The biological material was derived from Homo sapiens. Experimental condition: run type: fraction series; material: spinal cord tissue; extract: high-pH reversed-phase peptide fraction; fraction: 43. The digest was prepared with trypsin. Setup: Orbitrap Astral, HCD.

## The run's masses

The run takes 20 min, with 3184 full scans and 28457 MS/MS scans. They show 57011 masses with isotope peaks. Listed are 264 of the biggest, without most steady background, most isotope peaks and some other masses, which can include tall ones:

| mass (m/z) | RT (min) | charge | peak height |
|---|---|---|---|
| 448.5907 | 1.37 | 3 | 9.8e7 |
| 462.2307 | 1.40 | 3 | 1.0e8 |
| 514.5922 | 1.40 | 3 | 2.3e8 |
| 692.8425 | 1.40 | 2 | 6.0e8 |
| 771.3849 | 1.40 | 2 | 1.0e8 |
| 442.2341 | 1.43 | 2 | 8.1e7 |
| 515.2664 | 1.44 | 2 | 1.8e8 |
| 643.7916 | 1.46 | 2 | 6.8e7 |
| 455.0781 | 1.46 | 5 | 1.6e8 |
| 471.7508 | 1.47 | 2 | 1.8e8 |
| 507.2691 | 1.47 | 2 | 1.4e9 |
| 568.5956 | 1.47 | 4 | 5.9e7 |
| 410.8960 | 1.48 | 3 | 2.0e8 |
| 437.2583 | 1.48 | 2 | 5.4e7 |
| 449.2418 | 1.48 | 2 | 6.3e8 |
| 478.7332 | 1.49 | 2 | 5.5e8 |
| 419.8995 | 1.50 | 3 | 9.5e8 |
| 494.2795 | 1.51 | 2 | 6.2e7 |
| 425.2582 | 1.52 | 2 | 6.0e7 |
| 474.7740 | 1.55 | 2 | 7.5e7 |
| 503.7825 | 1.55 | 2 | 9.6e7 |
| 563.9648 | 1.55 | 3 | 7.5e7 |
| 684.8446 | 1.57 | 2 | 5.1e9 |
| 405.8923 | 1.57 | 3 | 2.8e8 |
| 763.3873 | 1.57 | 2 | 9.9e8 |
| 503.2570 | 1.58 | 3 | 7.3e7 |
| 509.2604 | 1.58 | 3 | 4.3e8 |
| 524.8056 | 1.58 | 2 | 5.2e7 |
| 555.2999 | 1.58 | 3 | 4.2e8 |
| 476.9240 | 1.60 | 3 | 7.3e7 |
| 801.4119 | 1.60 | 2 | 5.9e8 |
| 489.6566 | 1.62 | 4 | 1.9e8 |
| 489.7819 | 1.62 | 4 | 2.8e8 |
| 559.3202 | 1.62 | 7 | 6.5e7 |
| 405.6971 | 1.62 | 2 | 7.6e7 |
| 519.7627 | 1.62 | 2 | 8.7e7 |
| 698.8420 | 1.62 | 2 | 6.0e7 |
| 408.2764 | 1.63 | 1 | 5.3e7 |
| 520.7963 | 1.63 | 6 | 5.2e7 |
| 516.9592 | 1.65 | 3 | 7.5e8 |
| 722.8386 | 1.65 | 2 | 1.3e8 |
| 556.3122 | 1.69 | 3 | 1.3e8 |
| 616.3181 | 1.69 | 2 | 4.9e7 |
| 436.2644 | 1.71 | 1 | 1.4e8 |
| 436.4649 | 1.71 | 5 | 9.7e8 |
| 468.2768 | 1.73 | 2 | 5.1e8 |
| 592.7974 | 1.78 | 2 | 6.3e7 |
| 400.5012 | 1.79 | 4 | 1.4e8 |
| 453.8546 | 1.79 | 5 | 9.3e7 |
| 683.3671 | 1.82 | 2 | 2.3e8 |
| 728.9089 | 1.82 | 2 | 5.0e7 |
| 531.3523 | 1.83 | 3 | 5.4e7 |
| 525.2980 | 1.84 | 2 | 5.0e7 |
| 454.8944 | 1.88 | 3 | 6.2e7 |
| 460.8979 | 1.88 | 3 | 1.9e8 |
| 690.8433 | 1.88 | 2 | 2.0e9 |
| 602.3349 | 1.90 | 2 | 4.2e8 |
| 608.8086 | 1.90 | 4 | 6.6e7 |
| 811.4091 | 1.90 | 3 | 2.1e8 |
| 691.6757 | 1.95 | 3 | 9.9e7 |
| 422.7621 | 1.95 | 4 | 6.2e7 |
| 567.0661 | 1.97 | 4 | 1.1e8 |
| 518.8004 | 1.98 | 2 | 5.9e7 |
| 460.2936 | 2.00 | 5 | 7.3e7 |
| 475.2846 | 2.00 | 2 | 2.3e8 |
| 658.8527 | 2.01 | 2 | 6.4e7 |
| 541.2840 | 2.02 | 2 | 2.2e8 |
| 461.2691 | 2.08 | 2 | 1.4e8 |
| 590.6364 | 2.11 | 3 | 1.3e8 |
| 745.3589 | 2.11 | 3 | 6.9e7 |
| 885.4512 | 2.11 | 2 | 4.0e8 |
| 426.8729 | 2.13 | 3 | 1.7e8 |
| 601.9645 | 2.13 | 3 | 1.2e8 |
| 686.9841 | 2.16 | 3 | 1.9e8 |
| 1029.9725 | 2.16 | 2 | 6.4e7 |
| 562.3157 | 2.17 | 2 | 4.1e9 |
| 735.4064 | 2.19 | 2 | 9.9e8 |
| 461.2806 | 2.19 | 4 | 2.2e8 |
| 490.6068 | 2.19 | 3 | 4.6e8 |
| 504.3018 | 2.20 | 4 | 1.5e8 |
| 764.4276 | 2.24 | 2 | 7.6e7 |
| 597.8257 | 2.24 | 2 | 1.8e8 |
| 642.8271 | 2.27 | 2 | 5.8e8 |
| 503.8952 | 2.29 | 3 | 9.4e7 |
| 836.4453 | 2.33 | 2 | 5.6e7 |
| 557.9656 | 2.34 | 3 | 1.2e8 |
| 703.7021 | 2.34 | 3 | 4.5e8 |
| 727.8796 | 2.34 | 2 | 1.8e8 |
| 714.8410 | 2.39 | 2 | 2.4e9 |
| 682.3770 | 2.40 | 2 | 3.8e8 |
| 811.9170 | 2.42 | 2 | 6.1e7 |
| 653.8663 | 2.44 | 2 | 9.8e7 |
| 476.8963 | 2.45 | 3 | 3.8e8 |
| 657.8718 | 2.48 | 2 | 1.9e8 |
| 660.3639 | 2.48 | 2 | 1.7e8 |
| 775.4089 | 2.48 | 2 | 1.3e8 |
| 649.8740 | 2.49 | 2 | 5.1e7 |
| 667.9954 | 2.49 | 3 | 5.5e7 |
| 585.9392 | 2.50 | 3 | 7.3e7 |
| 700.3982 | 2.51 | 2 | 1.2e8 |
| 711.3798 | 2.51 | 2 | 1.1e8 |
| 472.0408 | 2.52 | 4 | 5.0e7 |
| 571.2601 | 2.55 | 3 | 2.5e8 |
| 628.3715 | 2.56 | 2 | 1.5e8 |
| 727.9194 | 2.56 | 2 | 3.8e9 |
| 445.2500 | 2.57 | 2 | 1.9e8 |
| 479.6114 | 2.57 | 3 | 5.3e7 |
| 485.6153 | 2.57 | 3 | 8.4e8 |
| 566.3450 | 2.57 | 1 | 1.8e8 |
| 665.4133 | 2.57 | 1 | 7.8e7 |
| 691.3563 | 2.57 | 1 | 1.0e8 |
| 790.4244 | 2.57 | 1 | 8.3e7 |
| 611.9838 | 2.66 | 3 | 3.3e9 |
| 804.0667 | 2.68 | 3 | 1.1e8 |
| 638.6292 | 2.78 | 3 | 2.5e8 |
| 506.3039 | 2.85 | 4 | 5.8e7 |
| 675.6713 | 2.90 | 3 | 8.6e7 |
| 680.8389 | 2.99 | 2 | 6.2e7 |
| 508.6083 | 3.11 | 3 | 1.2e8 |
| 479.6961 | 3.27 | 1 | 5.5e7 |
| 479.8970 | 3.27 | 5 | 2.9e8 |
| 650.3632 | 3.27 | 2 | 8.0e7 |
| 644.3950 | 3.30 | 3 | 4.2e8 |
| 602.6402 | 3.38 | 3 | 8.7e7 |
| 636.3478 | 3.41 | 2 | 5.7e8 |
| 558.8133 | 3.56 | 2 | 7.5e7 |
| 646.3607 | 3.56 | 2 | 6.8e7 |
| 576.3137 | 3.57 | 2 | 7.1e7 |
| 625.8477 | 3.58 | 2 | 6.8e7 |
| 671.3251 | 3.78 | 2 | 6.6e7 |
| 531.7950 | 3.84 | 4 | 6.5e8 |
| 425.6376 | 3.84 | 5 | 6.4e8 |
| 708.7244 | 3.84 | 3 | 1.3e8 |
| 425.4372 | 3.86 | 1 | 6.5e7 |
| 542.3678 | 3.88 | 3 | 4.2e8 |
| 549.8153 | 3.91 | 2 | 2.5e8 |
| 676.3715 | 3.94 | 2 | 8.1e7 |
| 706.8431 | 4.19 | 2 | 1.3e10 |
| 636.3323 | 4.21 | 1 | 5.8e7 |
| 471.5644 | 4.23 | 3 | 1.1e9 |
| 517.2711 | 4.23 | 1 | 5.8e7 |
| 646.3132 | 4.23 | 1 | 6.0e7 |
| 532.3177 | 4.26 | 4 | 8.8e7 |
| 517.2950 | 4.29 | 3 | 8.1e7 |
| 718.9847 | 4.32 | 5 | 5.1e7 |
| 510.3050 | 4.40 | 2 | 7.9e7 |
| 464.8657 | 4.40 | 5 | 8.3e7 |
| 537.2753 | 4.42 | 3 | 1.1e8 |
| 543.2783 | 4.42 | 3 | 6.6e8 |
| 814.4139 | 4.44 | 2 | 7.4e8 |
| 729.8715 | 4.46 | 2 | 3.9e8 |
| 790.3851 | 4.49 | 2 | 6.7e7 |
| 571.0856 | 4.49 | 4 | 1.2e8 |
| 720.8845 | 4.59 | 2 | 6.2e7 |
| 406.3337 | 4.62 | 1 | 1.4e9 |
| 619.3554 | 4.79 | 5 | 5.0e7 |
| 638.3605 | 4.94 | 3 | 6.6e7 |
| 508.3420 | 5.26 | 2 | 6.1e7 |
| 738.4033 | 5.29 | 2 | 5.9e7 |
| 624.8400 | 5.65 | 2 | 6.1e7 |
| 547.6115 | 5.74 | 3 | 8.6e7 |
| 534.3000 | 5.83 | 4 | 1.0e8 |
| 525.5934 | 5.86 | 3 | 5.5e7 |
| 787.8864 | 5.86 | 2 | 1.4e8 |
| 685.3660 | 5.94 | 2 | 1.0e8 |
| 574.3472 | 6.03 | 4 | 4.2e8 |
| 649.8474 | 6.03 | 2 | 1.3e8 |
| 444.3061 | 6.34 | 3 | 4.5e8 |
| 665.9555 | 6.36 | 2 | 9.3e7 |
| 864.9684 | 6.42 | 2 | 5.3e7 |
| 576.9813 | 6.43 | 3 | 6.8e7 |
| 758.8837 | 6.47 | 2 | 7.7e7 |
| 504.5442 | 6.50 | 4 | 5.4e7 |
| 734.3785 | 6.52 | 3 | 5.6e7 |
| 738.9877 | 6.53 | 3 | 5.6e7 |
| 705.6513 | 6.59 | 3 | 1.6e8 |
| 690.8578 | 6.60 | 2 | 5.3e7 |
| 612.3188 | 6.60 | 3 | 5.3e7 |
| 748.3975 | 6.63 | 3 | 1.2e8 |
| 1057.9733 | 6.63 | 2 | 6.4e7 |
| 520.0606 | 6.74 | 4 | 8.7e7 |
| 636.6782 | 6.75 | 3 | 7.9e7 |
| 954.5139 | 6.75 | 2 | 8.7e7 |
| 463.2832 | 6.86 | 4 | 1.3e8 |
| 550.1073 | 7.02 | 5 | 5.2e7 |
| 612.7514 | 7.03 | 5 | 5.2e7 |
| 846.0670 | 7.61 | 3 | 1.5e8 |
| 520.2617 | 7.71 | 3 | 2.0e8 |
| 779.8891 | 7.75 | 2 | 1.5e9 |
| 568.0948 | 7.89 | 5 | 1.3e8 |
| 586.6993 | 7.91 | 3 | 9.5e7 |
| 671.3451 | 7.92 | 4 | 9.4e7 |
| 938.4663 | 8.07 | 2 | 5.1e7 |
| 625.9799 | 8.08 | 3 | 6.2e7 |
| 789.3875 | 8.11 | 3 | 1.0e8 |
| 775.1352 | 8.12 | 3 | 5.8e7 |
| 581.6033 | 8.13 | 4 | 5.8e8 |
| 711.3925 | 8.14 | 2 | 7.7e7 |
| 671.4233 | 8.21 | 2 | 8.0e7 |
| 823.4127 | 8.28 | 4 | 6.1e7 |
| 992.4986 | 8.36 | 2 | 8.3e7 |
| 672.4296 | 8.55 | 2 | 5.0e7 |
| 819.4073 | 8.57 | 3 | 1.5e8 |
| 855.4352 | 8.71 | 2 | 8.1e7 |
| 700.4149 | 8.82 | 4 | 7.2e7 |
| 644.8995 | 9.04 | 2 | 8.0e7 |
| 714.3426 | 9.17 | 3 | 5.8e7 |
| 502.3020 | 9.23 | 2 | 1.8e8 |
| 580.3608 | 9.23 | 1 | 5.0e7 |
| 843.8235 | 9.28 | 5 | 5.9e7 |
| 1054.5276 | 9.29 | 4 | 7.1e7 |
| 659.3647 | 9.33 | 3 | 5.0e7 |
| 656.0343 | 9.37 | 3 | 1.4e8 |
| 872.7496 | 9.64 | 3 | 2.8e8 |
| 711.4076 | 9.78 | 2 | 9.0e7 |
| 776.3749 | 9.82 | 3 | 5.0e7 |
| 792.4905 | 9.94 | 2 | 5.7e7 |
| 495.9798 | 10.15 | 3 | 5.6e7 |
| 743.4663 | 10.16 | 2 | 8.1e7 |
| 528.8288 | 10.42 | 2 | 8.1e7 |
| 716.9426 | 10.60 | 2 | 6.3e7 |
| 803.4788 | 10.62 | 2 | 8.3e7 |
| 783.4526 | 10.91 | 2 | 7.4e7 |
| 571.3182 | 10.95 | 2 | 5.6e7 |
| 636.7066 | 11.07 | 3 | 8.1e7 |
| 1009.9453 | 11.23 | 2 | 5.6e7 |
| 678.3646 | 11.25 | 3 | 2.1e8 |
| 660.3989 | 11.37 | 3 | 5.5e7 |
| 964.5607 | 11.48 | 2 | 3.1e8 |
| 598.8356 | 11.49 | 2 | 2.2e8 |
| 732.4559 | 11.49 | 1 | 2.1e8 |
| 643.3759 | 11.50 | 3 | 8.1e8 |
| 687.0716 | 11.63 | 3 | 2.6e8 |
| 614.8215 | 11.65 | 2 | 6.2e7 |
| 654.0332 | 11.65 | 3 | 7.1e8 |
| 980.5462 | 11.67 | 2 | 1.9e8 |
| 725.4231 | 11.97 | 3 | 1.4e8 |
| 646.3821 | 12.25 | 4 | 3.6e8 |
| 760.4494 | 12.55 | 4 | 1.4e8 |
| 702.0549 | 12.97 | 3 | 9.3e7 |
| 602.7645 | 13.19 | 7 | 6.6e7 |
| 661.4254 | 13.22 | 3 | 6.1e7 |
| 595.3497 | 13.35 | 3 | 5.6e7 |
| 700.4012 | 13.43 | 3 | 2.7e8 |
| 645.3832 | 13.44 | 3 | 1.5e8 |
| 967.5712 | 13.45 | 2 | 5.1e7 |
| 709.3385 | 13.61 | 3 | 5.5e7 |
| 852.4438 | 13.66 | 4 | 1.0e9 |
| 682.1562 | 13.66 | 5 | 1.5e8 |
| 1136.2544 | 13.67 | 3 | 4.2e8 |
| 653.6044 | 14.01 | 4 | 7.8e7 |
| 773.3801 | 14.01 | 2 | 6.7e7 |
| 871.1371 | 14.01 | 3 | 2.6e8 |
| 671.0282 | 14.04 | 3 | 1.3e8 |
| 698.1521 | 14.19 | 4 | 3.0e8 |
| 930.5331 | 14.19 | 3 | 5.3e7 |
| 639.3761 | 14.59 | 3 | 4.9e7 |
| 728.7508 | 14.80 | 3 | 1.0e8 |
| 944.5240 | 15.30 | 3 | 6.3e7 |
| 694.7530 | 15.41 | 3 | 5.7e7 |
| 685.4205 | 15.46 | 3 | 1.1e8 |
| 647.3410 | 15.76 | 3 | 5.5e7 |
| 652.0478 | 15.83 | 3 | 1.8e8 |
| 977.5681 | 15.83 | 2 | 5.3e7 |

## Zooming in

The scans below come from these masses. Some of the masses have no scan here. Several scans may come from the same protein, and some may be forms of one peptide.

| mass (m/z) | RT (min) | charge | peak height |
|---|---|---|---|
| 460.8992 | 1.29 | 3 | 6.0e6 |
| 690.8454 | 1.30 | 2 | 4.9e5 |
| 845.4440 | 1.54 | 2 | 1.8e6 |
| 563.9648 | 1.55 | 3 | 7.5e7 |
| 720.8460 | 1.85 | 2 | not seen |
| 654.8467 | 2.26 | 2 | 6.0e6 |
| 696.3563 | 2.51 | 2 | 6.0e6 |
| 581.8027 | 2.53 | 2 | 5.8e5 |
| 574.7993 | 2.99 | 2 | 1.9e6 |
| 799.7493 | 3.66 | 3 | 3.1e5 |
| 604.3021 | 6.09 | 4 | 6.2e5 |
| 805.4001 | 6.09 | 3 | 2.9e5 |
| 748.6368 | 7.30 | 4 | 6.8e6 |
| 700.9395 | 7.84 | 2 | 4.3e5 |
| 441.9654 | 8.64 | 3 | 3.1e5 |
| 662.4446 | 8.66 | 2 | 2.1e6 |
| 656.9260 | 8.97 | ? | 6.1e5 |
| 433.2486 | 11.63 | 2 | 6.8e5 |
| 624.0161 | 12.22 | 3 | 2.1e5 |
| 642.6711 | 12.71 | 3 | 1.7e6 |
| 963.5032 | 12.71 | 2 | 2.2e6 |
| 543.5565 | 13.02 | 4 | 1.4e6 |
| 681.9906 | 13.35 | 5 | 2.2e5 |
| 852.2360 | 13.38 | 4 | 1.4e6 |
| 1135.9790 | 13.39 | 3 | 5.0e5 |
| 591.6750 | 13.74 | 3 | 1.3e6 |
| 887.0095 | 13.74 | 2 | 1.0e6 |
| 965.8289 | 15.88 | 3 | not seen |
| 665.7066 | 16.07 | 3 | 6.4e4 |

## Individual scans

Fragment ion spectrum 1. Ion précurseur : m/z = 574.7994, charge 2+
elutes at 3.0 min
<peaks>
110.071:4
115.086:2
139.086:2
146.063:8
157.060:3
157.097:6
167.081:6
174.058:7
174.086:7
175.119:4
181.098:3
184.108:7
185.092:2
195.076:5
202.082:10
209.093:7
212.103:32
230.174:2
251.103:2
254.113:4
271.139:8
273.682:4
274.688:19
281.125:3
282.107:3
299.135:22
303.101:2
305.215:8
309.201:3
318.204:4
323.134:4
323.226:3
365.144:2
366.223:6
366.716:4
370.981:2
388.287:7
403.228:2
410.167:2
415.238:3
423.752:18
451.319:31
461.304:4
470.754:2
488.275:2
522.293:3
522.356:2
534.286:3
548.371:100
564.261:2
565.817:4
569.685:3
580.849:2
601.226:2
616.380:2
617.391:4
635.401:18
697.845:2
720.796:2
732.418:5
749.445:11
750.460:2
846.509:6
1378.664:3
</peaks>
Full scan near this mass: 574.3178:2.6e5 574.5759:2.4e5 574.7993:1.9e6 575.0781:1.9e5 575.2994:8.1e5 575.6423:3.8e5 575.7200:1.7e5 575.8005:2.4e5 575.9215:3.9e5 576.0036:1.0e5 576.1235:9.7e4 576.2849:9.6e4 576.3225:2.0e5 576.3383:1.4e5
Assigned peaks:
451.32: y1
548.37: y2
635.40: y3
749.45: y4
423.75: y5++
488.28: y6++
174.06: b1
303.10: b2
601.23: b5
617.39: y3-H2O
732.42: y4-NH3
366.22: y4-H2O++
366.72: y4-NH3++
415.24: y5-NH3++
146.06: a1
157.10: int. SP-CO
167.08: int. SP-H2O
174.09: int. NS-CO
184.11: int. PN-CO
185.09: int. SP
202.08: int. NS
212.10: int. PN
281.13: int. PNS-H2O
299.14: int. PNS
305.22: cleaved tag
Best match: [Acetyl]-MEPNSPK[TMTpro] [confident, 99%]
Protein: Protein phosphatase 1 regulatory subunit 1C (PPP1R1C, Q8WVI7)

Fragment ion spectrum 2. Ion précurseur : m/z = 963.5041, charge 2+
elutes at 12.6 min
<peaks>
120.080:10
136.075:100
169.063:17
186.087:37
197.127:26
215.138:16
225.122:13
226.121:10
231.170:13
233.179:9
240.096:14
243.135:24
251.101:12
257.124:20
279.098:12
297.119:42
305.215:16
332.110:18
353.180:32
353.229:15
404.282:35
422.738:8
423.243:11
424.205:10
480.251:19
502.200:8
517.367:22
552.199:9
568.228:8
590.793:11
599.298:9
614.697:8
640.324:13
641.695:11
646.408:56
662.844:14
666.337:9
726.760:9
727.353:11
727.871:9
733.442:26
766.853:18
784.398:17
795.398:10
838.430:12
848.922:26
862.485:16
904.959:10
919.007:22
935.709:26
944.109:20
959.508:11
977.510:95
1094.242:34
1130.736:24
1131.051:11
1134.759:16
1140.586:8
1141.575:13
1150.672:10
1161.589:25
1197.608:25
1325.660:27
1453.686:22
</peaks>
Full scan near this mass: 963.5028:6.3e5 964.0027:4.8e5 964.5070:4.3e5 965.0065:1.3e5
Assigned peaks:
231.17: y2
404.28: b1
517.37: b2
646.41: b3
733.44: b4
862.49: b5
977.51: b6
1140.59: b7
1197.61: b8
1325.66: b9
959.51: b6-H2O
332.11: int. SED
136.08: Y immonium
305.22: cleaved tag
Best match: [TMTpro]-VIESEDYGQQLEIV [confident, 99%]
Protein: Ribosome maturation protein SBDS (SBDS, Q9Y3A5)

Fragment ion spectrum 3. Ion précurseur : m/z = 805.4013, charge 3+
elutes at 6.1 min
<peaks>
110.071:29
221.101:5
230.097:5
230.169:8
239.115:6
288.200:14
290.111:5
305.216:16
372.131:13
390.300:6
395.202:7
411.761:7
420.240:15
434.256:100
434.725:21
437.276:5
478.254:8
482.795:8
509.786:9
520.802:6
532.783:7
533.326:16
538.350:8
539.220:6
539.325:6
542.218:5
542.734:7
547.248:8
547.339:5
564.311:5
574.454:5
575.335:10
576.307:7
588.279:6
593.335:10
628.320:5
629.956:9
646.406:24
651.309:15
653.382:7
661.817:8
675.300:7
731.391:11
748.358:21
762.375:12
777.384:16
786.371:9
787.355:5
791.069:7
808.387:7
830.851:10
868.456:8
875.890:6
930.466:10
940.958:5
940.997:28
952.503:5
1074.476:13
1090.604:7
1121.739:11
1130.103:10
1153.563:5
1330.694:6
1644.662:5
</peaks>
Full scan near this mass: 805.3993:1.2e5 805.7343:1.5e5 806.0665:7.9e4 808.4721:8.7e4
Assigned peaks:
288.20: y2
564.31: y4
808.39: y6
1074.48: y8
420.24: b1
533.33: b2
646.41: b3
520.80: b7++
875.89: y15-H2O++
110.07: H immonium
305.22: cleaved tag
Best match: [TMTpro]-DLIHTGVANDHEEDFELR [fairly confident, 90%]
Protein: Transportin-3 (TNPO3, Q9Y5L0)

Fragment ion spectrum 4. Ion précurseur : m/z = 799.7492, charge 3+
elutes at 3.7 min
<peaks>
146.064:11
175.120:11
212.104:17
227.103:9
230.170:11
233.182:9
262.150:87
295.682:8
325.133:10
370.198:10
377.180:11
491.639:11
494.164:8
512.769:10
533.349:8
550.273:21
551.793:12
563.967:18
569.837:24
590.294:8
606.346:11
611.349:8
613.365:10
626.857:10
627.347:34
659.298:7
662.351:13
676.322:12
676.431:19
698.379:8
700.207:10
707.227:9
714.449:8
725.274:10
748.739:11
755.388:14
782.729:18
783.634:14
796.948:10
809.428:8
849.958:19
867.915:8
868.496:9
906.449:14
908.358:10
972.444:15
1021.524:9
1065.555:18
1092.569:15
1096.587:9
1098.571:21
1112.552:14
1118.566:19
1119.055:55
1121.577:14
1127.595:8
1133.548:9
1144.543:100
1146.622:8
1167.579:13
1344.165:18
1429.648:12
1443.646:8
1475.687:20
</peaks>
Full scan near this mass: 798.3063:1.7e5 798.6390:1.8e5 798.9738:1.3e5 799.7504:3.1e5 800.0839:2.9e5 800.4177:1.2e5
Assigned peaks:
175.12: y1
262.15: y2
377.18: y3
676.32: y6
1144.54: y10
569.84: b6++
627.35: b7++
796.95: b10++
659.30: y6-NH3
Best match: [TMTpro]-K[TMTpro]GEGGTDPELEGELDSR [fairly confident, 90%]
Protein: Anaphase-promoting complex subunit 2 (ANAPC2, Q9UJX6)

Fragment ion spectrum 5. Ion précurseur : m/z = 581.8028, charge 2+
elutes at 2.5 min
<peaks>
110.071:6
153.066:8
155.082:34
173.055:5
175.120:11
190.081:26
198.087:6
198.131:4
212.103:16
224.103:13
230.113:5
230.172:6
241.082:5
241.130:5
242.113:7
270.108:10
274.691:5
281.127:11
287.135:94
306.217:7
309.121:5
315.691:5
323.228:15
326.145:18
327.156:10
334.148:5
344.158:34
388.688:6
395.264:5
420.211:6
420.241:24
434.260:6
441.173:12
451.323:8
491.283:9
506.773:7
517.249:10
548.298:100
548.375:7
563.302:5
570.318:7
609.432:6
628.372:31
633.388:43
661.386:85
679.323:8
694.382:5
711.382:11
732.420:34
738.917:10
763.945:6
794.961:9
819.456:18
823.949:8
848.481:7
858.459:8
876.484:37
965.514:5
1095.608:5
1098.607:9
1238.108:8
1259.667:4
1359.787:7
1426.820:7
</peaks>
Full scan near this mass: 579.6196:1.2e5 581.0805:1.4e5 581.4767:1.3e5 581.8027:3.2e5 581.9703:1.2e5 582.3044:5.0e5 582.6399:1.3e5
Assigned peaks:
190.08: y2
287.14: y3
344.16: y4
420.24: b1
491.28: b2
548.30: b3
661.39: b4
732.42: b5
819.46: b6
876.48: b7
173.06: y2-NH3
270.11: y3-NH3
326.15: y4-H2O
858.46: b7-H2O
633.39: a4
848.48: a7
155.08: int. GP
212.10: int. GPG
224.10: int. SGP-H2O
242.11: int. SGP
Best match: [TMTpro]-DAGIASGPGN [confident, 99%]
Protein: Vesicle-associated membrane protein 5 (VAMP5, O95183)

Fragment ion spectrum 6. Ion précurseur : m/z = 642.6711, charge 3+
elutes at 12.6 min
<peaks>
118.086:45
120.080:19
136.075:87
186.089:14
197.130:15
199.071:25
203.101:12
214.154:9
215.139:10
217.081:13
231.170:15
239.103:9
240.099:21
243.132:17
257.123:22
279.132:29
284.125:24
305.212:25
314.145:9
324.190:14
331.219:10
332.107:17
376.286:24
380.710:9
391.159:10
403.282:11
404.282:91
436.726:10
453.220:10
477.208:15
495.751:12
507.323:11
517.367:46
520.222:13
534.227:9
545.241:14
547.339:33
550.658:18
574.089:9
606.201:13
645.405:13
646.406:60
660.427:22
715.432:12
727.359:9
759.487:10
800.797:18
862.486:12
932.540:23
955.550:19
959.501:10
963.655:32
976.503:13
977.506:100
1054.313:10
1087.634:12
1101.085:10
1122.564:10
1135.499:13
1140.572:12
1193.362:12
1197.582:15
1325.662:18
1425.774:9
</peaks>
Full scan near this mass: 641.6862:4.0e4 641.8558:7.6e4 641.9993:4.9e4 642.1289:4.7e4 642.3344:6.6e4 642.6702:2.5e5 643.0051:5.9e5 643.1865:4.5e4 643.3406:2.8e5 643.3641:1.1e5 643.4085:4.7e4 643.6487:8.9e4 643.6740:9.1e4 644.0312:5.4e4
Same neutral mass as scan 2, in a different charge state and at about the same time. Recurring here: scan 2's b2, b3, b5, b6, b7, b8, b9 and y2.
Assigned peaks:
118.09: y1
231.17: y2
404.28: b1
517.37: b2
646.41: b3
862.49: b5
977.51: b6
1140.57: b7
1197.58: b8
1325.66: b9
715.43: b4-H2O
959.50: b6-H2O
1122.56: b7-H2O
376.29: a1
199.07: int. ES-H2O
215.14: int. IE-CO
217.08: int. ES
243.13: int. IE
257.12: int. QQ
314.15: int. GQQ
332.11: int. SED
477.21: int. YGQQ
136.08: Y immonium
305.21: cleaved tag
Best match: [TMTpro]-VIESEDYGQQLEIV [confident, 99%]
Protein: Ribosome maturation protein SBDS (SBDS, Q9Y3A5)

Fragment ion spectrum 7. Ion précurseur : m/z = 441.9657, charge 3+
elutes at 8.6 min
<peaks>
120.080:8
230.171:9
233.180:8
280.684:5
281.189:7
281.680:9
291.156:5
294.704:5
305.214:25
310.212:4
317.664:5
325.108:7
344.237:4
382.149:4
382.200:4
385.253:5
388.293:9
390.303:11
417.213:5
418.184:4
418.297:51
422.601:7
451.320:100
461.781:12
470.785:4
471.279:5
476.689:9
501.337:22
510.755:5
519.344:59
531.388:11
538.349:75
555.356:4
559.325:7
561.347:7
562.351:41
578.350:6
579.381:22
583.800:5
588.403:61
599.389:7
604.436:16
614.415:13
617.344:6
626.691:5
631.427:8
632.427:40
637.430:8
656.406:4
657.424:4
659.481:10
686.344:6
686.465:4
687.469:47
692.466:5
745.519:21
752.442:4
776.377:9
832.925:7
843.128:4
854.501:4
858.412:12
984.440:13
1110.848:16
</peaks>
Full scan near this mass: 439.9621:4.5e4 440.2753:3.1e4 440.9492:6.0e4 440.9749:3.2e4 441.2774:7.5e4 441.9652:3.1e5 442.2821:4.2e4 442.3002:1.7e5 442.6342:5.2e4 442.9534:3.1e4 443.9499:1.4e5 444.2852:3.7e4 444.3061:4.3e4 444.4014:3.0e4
Assigned peaks:
451.32: y1
538.35: y2
637.43: y3
418.30: b1
531.39: b2
588.40: b3
687.47: b4
310.21: y3-H2O++
390.30: a1
305.21: cleaved tag
Best match: [TMTpro]-LLGVVSK[TMTpro] [confident, 98%]
Protein: Insulin receptor (INSR, P06213)

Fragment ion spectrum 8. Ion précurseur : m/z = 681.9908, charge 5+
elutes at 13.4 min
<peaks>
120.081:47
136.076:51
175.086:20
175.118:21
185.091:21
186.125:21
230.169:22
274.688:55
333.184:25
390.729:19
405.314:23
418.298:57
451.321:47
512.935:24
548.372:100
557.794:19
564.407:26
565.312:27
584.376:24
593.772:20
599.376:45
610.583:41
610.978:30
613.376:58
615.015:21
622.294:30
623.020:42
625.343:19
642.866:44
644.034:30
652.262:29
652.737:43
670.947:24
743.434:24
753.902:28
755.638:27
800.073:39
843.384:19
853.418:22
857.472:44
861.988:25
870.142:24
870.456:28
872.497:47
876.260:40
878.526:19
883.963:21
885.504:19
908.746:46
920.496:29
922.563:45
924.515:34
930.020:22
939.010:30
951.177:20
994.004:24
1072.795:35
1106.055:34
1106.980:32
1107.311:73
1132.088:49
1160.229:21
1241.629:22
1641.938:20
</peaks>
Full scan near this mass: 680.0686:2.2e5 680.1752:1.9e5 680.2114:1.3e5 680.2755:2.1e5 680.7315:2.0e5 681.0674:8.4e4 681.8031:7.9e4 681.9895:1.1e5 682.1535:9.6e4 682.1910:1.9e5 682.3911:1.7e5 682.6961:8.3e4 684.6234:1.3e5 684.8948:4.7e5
Assigned peaks:
451.32: y1
548.37: y2
274.69: y2++
418.30: b1
613.38: b5++
743.43: b7++
857.47: b9++
939.01: b10++
136.08: Y immonium
Best match: [TMTpro]-LPDYK[TMTpro]PYPMYPATTSLVNVVPK[TMTpro] [fairly confident, 90%]
Protein: Cyclin-dependent kinase 5 (CDK5, Q00535)

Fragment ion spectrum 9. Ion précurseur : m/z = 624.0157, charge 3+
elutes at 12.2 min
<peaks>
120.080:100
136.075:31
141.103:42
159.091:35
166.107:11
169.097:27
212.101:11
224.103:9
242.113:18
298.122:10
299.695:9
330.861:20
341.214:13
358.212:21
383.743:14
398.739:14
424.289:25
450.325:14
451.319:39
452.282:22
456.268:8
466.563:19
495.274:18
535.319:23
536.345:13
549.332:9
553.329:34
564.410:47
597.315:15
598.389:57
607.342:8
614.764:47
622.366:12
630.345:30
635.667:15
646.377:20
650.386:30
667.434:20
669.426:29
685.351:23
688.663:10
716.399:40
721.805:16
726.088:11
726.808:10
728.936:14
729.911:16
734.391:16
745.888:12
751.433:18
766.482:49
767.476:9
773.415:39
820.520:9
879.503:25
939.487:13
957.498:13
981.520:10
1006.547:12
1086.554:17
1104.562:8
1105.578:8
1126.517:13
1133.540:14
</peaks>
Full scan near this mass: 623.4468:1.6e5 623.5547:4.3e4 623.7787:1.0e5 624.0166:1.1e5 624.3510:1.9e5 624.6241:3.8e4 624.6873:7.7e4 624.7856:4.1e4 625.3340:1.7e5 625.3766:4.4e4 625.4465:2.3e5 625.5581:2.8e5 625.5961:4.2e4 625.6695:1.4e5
Assigned peaks:
451.32: y1
598.39: y2
299.70: y2++
669.43: y3
766.48: y4
383.74: y4++
452.28: b1
553.33: b2
716.40: b3
773.42: b4
957.50: b6
1104.56: b7
535.32: b2-H2O
939.49: b6-H2O
1086.55: b7-H2O
424.29: a1
141.10: int. PA-CO
169.10: int. PA
224.10: int. GPS-H2O
242.11: int. GPS
120.08: F immonium
136.08: Y immonium
Best match: [TMTpro]-FTYGPSFPAFK[TMTpro] [confident, 99%]
Protein: Ral GTPase-activating protein subunit beta (RALGAPB, Q86X10)

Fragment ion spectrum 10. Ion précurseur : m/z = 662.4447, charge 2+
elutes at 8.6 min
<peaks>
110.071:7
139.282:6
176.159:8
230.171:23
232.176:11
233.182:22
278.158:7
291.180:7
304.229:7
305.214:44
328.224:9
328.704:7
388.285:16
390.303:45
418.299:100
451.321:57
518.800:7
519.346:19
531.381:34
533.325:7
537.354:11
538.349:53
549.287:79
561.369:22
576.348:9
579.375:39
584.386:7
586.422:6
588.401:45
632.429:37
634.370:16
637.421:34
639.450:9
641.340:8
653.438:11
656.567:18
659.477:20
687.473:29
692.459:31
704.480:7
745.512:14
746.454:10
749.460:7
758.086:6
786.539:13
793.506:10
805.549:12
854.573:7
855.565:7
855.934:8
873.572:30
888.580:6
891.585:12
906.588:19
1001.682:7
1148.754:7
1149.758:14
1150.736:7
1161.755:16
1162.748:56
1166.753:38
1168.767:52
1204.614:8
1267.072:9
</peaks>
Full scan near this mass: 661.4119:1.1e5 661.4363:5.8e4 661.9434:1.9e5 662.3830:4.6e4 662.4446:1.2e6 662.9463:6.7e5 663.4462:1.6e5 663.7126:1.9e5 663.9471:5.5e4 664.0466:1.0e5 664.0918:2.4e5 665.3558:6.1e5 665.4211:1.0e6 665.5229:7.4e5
Same neutral mass as scan 7, at another charge and at about the same time. The peaks in common include scan 7's b1, b2, b3, b4, y1, y2 and y3.
Assigned peaks:
451.32: y1
538.35: y2
637.42: y3
793.51: y5
906.59: y6
418.30: b1
531.38: b2
588.40: b3
687.47: b4
786.54: b5
873.57: b6
888.58: y6-H2O
855.57: b6-H2O
390.30: a1
659.48: a4
653.44: parent-H2O++
305.21: cleaved tag
Best match: [TMTpro]-LLGVVSK[TMTpro] [confident, 99%]
Protein: Insulin receptor (INSR, P06213)

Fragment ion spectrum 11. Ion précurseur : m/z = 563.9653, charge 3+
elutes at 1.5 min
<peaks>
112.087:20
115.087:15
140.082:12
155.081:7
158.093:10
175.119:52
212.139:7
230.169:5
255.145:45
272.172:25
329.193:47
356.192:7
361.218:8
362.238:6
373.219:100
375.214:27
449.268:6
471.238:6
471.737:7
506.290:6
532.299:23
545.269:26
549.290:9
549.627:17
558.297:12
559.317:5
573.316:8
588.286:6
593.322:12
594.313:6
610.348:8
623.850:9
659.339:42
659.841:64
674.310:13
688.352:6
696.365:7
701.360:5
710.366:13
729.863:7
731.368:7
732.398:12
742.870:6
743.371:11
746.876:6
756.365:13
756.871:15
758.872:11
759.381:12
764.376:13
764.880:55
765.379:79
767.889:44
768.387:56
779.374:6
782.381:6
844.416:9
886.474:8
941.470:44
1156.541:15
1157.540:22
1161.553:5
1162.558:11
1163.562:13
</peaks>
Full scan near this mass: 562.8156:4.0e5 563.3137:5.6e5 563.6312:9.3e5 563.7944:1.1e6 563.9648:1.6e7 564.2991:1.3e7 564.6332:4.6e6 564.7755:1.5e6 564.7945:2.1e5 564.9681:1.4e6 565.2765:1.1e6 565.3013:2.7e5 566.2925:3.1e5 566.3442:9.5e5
Assigned peaks:
175.12: y1
272.17: y2
373.22: y3
545.27: y5
674.31: y6
844.42: y8
941.47: y9
471.24: y9++
549.29: y10++
362.24: b1
449.27: b2
506.29: b3
593.32: b4
375.21: b5++
573.32: b9++
659.34: b11++
158.09: y1-NH3
255.15: y2-NH3
356.19: y3-NH3
732.40: b5-NH3
886.47: b7-NH3
155.08: int. PG
112.09: R-NH3 immonium
471.74: y9++ M+1
659.84: b11++ M+1
Best match: [TMTpro]-GSGSRPGIEGDTPR [confident, 99%]
Protein: Isoform LCRMP-4 of Dihydropyrimidinase-related protein 3 (DPYSL3, Q14195-2)

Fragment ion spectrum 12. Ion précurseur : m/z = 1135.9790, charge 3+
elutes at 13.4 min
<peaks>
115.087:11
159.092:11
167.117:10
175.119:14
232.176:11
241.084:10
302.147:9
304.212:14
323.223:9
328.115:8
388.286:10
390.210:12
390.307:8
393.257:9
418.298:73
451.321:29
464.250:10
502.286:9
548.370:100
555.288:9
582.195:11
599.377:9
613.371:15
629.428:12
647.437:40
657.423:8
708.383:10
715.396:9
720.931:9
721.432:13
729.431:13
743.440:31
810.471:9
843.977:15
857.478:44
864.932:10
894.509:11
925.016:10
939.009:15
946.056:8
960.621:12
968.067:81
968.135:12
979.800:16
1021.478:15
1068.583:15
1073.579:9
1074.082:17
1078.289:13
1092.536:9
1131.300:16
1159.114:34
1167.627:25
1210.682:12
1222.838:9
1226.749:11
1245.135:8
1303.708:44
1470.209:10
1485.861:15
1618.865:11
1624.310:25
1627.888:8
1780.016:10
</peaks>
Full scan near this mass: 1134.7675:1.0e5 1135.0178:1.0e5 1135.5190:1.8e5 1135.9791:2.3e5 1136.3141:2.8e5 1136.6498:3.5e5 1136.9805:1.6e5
The same neutral mass as scan 8, at another charge and at about the same time. Shared peaks include scan 8's b1, b5++, b7++, b9++, b10++, y1 and y2.
Assigned peaks:
451.32: y1
548.37: y2
647.44: y3
418.30: b1
613.37: b5++
1485.86: b7
743.44: b7++
857.48: b9++
939.01: b10++
1073.58: b13++
1167.63: b15++
629.43: y3-H2O
1159.11: b15-NH3++
390.31: a1
1074.08: b13++ M+1
Best match: [TMTpro]-LPDYK[TMTpro]PYPMYPATTSLVNVVPK[TMTpro] [fairly confident, 90%]
Protein: Cyclin-dependent kinase 5 (CDK5, Q00535)

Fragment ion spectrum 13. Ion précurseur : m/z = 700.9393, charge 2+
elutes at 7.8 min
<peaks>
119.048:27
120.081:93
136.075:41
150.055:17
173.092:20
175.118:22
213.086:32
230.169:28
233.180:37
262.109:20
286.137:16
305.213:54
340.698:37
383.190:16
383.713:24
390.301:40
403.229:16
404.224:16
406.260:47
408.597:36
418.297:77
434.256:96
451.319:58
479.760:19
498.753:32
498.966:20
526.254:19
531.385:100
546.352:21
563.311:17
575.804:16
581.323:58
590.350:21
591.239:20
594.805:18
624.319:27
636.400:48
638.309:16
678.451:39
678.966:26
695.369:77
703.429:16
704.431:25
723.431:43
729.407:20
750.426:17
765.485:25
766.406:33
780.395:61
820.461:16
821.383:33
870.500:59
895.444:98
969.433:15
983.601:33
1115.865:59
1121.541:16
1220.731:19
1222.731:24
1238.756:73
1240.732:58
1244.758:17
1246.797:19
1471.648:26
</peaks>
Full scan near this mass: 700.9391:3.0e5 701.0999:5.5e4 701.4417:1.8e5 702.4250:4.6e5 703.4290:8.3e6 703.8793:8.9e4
Assigned peaks:
451.32: y1
636.40: y3
723.43: y4
870.50: y5
418.30: b1
531.39: b2
678.45: b3
765.49: b4
390.30: a1
120.08: F immonium
305.21: cleaved tag
Best match: [TMTpro]-LIFSNAK[TMTpro] [tentative, 60%]
Protein: Bromodomain and WD repeat-containing protein 1 (BRWD1, Q9NSI6), if the peptide is right

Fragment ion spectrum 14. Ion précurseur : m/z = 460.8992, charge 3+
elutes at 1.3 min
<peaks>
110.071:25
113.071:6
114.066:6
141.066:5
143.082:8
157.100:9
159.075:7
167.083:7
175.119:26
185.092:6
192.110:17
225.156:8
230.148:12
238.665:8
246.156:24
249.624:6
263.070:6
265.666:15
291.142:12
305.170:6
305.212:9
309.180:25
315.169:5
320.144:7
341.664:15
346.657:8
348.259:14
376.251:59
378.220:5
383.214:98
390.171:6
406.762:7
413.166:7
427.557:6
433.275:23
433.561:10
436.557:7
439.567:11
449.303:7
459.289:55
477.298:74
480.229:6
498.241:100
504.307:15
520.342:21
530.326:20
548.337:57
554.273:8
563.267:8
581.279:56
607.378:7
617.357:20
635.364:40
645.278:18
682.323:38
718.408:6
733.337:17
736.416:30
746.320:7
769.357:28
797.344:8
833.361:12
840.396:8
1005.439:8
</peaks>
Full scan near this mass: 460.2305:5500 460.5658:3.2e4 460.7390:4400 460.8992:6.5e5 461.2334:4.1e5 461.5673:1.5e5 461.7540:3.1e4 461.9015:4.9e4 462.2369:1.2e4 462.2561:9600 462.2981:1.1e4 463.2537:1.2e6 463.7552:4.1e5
Assigned peaks:
175.12: y1
246.16: y2
383.21: y3
192.11: y3++
498.24: y4
249.62: y4++
645.28: y5
746.32: y6
833.36: y7
1005.44: y9
376.25: b1
477.30: b2
548.34: b3
635.36: b4
736.42: b5
480.23: y4-H2O
581.28: y5-CH4SO
682.32: y6-CH4SO
769.36: y7-CH4SO
840.40: y8-CH4SO
459.29: b2-H2O
530.33: b3-H2O
617.36: b4-H2O
718.41: b5-H2O
348.26: a1
449.30: a2
520.34: a3
439.57: parent-CH4SO+++
141.07: int. AS-H2O
159.08: int. AS
263.07: int. M[Oxidation]D
110.07: H immonium
305.21: cleaved tag
Best match: [TMTpro]-ATASTM[Oxidation]DHAR [confident, 99%]
Protein: Myelin basic protein (MBP, P02686)

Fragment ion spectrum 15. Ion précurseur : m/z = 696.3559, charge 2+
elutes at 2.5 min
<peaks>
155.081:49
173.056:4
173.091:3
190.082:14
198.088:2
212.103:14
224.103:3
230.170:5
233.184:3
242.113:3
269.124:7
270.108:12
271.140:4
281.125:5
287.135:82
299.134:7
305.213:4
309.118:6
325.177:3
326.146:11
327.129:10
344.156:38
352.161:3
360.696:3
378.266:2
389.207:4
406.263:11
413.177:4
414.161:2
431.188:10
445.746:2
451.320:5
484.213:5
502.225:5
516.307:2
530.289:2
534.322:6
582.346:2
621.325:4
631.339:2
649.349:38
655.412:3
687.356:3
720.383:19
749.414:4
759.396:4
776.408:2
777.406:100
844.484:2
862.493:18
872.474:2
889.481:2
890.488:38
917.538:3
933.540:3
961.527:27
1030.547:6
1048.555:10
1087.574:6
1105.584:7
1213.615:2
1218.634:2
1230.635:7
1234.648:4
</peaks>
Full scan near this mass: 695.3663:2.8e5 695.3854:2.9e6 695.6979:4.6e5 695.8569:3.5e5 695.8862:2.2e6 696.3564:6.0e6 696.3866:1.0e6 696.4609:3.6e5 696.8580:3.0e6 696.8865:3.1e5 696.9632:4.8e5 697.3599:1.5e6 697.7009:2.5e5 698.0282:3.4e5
Compared with scan 5, this peptide measures about 229.11 Da heavier. The two peak together, so the shorter may have broken off the longer in the ion source. Shared peaks include scan 5's y2, y3 and y4. Shifted by that mass: that scan's b1 to 649.35 (b3 here), b2 to 720.38 (b4 here), b3 to 777.41 (b5 here), b4 to 890.49 (b6 here), b5 to 961.53 (b7 here).
Assigned peaks:
190.08: y2
287.14: y3
344.16: y4
431.19: y5
502.23: y6
406.26: b1
534.32: b2
649.35: b3
720.38: b4
777.41: b5
890.49: b6
961.53: b7
1048.56: b8
1105.58: b9
173.06: y2-NH3
269.12: y3-H2O
270.11: y3-NH3
326.15: y4-H2O
327.13: y4-NH3
413.18: y5-H2O
414.16: y5-NH3
484.21: y6-H2O
516.31: b2-H2O
631.34: b3-H2O
759.40: b5-H2O
872.47: b6-H2O
1030.55: b8-H2O
1087.57: b9-H2O
378.27: a1
749.41: a5
862.49: a6
687.36: parent-H2O++
155.08: int. GP
212.10: int. GPG
224.10: int. SGP-H2O
242.11: int. SGP
299.13: int. SGPG
305.21: cleaved tag
Best match: [TMTpro]-TQDAGIASGPGN [confident, 99%]
Protein: Vesicle-associated membrane protein 5 (VAMP5, O95183)

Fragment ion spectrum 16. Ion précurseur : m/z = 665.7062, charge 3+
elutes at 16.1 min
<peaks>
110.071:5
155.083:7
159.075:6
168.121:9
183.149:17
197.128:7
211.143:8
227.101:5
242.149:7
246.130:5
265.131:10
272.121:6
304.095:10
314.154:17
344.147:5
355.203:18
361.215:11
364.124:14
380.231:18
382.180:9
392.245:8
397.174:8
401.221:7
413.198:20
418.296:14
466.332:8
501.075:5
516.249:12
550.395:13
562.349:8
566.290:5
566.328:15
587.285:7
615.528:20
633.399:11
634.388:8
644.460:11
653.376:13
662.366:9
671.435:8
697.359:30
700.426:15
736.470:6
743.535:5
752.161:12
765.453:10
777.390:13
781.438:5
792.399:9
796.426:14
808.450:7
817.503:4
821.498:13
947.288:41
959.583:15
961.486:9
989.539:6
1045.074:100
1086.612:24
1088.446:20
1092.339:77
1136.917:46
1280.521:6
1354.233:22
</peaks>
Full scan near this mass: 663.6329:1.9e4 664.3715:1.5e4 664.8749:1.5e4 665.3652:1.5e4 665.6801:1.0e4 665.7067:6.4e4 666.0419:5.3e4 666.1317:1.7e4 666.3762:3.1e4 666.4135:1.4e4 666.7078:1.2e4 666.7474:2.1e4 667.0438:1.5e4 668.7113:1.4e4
Assigned peaks:
361.22: y3
662.37: y6
777.39: y7
989.54: y9
1086.61: y10
566.33: b2
697.36: b3
796.43: b4
Best match: [TMTpro]-FNMVIPLVDGMIVSR [leaning, 80%]
Protein: Ral GTPase-activating protein subunit beta (RALGAPB, Q86X10), if the peptide is right

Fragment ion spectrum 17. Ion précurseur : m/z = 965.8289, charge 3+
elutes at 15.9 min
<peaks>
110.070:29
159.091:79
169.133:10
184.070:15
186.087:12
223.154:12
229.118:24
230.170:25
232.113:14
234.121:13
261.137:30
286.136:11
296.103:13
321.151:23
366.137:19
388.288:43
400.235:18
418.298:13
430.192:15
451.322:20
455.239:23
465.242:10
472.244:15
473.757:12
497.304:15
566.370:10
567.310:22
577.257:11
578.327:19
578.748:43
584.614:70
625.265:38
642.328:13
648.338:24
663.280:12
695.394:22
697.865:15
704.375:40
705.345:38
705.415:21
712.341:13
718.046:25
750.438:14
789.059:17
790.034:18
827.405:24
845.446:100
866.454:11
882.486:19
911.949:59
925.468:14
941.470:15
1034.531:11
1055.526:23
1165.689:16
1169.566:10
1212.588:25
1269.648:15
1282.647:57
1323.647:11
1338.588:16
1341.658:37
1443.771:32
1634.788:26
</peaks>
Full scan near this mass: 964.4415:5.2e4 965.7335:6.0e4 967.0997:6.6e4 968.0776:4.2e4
Assigned peaks:
451.32: y1
750.44: y4
465.24: b1
578.33: b2
1055.53: b6
1169.57: b7
1282.65: b8
1212.59: y8-NH3
704.38: b4-H2O
159.09: W immonium
Best match: [TMTpro]-C[Carbamidomethyl]LGSWFNLGVLDSNFMANNK[TMTpro] [fairly confident, 90%]
Protein: Transportin-3 (TNPO3, Q9Y5L0)

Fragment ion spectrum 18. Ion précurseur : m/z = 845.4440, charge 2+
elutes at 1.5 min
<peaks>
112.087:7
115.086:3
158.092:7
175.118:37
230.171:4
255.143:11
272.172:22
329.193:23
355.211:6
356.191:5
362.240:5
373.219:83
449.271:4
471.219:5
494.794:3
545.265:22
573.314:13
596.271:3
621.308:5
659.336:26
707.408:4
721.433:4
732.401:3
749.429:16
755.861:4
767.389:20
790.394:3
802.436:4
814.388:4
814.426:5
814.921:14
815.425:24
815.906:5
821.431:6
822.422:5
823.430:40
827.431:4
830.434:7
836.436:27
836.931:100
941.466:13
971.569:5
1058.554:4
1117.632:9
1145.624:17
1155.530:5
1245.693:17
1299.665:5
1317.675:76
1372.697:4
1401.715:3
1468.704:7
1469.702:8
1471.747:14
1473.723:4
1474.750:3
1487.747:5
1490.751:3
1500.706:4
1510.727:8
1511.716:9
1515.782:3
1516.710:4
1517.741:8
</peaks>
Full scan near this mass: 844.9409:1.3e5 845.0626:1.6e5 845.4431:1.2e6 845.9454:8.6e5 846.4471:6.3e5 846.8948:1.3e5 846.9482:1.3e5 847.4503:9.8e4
Same neutral mass as scan 11, at another charge and at about the same time. Recurring here: that scan's b2, b9++, b11++, y1, y2, y3, y5 and y9.
Assigned peaks:
175.12: y1
272.17: y2
373.22: y3
545.27: y5
941.47: y9
621.31: y12++
362.24: b1
449.27: b2
749.43: b5
1145.62: b9
573.31: b9++
1317.68: b11
659.34: b11++
1515.78: b13
158.09: y1-NH3
255.14: y2-NH3
355.21: y3-H2O
356.19: y3-NH3
471.22: y4-NH3
732.40: b5-NH3
1299.67: b11-H2O
1401.72: b12-NH3
1117.63: a9
836.44: parent-H2O++
836.93: parent-NH3++
112.09: R-NH3 immonium
Best match: [TMTpro]-GSGSRPGIEGDTPR [confident, 99%]
Protein: Isoform LCRMP-4 of Dihydropyrimidinase-related protein 3 (DPYSL3, Q14195-2)

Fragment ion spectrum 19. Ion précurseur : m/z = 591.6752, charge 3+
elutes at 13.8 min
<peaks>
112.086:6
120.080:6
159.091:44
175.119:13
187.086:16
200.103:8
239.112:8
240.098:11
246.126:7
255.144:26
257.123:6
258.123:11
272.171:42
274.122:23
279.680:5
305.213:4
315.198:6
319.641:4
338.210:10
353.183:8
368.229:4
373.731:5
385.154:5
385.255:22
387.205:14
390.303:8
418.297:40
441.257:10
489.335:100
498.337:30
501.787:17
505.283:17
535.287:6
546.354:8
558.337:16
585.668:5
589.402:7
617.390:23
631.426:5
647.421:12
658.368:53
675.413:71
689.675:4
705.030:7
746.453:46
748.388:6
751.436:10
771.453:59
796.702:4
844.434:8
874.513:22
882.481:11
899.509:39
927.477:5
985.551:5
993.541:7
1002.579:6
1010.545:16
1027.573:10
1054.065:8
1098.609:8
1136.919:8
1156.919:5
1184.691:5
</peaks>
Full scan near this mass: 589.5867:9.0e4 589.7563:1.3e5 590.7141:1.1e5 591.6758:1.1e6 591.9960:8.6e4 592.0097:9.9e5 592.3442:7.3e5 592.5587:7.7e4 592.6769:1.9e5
Assigned peaks:
175.12: y1
272.17: y2
385.26: y3
498.34: y4
658.37: y5
771.45: y6
899.51: y7
1027.57: y8
1098.61: y9
418.30: b1
489.34: b2
675.41: b3
746.45: b4
874.51: b5
1002.58: b6
255.14: y2-NH3
368.23: y3-NH3
882.48: y7-NH3
1010.55: y8-NH3
985.55: b6-NH3
390.30: a1
647.42: a3
585.67: parent-H2O+++
200.10: int. AQ
246.13: int. LC[Carbamidomethyl]-CO
257.12: int. QQ
258.12: int. AW
274.12: int. LC[Carbamidomethyl]
387.21: int. LC[Carbamidomethyl]L
112.09: R-NH3 immonium
159.09: W immonium
305.21: cleaved tag
Best match: [TMTpro]-LAWAQQLC[Carbamidomethyl]LLPR [confident, 99%]
Protein: Ral GTPase-activating protein subunit beta (RALGAPB, Q86X10)

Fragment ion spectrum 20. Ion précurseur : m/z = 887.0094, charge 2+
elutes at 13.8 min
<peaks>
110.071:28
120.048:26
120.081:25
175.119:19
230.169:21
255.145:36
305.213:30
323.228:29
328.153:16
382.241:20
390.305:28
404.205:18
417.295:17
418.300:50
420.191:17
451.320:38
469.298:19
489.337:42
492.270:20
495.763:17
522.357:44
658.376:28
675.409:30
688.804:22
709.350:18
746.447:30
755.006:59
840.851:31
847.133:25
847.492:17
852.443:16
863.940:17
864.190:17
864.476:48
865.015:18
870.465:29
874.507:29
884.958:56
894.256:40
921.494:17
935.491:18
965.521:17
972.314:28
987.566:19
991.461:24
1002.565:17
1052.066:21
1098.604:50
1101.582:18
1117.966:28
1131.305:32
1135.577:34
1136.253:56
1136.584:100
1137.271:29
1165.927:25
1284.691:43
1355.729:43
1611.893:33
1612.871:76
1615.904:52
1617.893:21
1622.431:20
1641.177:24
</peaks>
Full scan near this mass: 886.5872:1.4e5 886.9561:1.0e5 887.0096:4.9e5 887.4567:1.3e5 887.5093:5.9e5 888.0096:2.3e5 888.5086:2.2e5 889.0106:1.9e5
Same neutral mass as scan 19, in a different charge state and at about the same time. The peaks in common include scan 19's b2, b3, b4, b5, b6, y1, y5 and y9.
Assigned peaks:
175.12: y1
658.38: y5
1098.60: y9
1284.69: y10
1355.73: y11
418.30: b1
489.34: b2
675.41: b3
746.45: b4
874.51: b5
1002.57: b6
255.15: y2-NH3
390.31: a1
305.21: cleaved tag
Best match: [TMTpro]-LAWAQQLC[Carbamidomethyl]LLPR [confident, 99%]
Protein: Ral GTPase-activating protein subunit beta (RALGAPB, Q86X10)

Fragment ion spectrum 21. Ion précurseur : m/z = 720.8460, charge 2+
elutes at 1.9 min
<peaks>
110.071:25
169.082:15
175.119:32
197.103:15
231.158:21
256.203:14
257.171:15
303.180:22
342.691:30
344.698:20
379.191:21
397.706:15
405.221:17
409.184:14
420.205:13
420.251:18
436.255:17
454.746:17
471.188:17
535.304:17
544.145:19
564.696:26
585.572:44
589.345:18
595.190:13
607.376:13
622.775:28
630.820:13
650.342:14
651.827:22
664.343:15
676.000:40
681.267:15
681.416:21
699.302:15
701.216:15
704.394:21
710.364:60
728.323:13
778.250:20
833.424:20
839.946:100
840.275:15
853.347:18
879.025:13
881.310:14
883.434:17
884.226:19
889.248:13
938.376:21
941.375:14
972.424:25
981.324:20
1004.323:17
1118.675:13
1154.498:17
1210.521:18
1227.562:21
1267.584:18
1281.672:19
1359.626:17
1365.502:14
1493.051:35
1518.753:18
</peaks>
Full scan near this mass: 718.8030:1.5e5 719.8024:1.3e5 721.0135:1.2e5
Assigned peaks: none
Best match: unassigned

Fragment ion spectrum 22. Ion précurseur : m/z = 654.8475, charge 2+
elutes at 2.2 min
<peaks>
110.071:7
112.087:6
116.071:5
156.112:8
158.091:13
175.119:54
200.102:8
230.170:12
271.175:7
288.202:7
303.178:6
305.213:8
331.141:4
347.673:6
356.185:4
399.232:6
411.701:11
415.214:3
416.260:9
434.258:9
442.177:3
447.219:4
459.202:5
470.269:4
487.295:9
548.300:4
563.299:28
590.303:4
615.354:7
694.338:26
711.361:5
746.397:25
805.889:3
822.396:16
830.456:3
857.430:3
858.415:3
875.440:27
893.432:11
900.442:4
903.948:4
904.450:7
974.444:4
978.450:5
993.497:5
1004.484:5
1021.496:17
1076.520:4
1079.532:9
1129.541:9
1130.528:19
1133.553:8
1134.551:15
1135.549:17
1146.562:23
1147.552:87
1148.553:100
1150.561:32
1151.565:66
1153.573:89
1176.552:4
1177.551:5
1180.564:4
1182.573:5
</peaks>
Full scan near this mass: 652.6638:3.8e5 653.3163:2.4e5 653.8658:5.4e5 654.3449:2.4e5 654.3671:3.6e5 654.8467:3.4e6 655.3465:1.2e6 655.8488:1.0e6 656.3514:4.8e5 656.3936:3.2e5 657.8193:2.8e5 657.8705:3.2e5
Assigned peaks:
175.12: y1
288.20: y2
416.26: y3
487.30: y4
615.35: y5
746.40: y6
875.44: y7
434.26: b1
563.30: b2
694.34: b3
822.40: b4
893.43: b5
1021.50: b6
158.09: y1-NH3
271.18: y2-NH3
399.23: y3-NH3
470.27: y4-NH3
857.43: y7-H2O
858.42: y7-NH3
993.50: a6
331.14: int. MQA
459.20: int. MQAQ
112.09: R-NH3 immonium
305.21: cleaved tag
Best match: [TMTpro]-EEMQAQLR [confident, 99%]
Protein: SUN domain-containing protein 2 (SUN2, Q9UH99)

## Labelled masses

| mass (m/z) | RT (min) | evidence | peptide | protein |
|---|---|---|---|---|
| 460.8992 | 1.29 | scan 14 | [TMTpro]-ATASTM[Oxidation]DHAR | MBP |
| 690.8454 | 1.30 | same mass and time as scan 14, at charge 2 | [TMTpro]-ATASTM[Oxidation]DHAR | MBP |
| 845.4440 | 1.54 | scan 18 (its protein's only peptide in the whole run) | [TMTpro]-GSGSRPGIEGDTPR | DPYSL3 (rests on one peptide) |
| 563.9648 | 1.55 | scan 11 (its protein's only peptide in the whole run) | [TMTpro]-GSGSRPGIEGDTPR | DPYSL3 (rests on one peptide) |
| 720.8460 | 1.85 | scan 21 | not assigned | - |
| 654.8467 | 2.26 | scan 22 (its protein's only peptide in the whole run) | [TMTpro]-EEMQAQLR | SUN2 (rests on one peptide) |
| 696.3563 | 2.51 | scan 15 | [TMTpro]-TQDAGIASGPGN | VAMP5 |
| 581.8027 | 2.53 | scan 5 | [TMTpro]-DAGIASGPGN | VAMP5 |
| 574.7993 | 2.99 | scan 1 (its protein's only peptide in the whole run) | [Acetyl]-MEPNSPK[TMTpro] | PPP1R1C (rests on one peptide) |
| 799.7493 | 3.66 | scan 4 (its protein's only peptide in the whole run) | [TMTpro]-K[TMTpro]GEGGTDPELEGELDSR | ANAPC2 (rests on one peptide) |
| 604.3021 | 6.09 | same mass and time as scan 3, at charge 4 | [TMTpro]-DLIHTGVANDHEEDFELR | TNPO3 |
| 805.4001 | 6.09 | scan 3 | [TMTpro]-DLIHTGVANDHEEDFELR | TNPO3 |
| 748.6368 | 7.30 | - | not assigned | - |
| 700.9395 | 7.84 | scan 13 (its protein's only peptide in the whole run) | [TMTpro]-LIFSNAK[TMTpro] (uncertain) | BRWD1, if the peptide is right (rests on one peptide) |
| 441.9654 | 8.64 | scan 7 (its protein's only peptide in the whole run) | [TMTpro]-LLGVVSK[TMTpro] | INSR (rests on one peptide) |
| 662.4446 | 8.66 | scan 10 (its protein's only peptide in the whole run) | [TMTpro]-LLGVVSK[TMTpro] | INSR (rests on one peptide) |
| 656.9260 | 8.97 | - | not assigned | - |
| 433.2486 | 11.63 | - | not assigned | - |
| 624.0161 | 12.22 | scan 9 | [TMTpro]-FTYGPSFPAFK[TMTpro] | RALGAPB |
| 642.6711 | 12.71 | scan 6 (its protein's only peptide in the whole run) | [TMTpro]-VIESEDYGQQLEIV | SBDS (rests on one peptide) |
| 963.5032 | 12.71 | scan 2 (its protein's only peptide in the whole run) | [TMTpro]-VIESEDYGQQLEIV | SBDS (rests on one peptide) |
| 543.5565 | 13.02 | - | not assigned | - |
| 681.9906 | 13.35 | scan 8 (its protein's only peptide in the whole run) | [TMTpro]-LPDYK[TMTpro]PYPMYPATTSLVNVVPK[TMTpro] | CDK5 (rests on one peptide) |
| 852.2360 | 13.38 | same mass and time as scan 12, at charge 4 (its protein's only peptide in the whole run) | [TMTpro]-LPDYK[TMTpro]PYPMYPATTSLVNVVPK[TMTpro] | CDK5 (rests on one peptide) |
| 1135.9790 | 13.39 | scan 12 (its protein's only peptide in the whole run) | [TMTpro]-LPDYK[TMTpro]PYPMYPATTSLVNVVPK[TMTpro] | CDK5 (rests on one peptide) |
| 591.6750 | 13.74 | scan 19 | [TMTpro]-LAWAQQLC[Carbamidomethyl]LLPR | RALGAPB |
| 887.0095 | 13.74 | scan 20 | [TMTpro]-LAWAQQLC[Carbamidomethyl]LLPR | RALGAPB |
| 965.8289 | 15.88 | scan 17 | [TMTpro]-C[Carbamidomethyl]LGSWFNLGVLDSNFMANNK[TMTpro] | TNPO3 |
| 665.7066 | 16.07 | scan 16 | [TMTpro]-FNMVIPLVDGMIVSR (uncertain) | RALGAPB, if the peptide is right |

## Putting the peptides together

- Scans 3 and 17: 2 peptides of Transportin-3 (TNPO3, Q9Y5L0). These scans cover residues 204-223 and 801-818 of its 923 residues.
- Scans 5 and 15: 2 peptides of Vesicle-associated membrane protein 5 (VAMP5, O95183). These scans cover residues 105-116 of its 116 residues.
- Scans 9, 19 and 20: 2 peptides of Ral GTPase-activating protein subunit beta (RALGAPB, Q86X10). These scans cover residues 251-261 and 985-996 of its 1494 residues. Scan 16 may belong here too.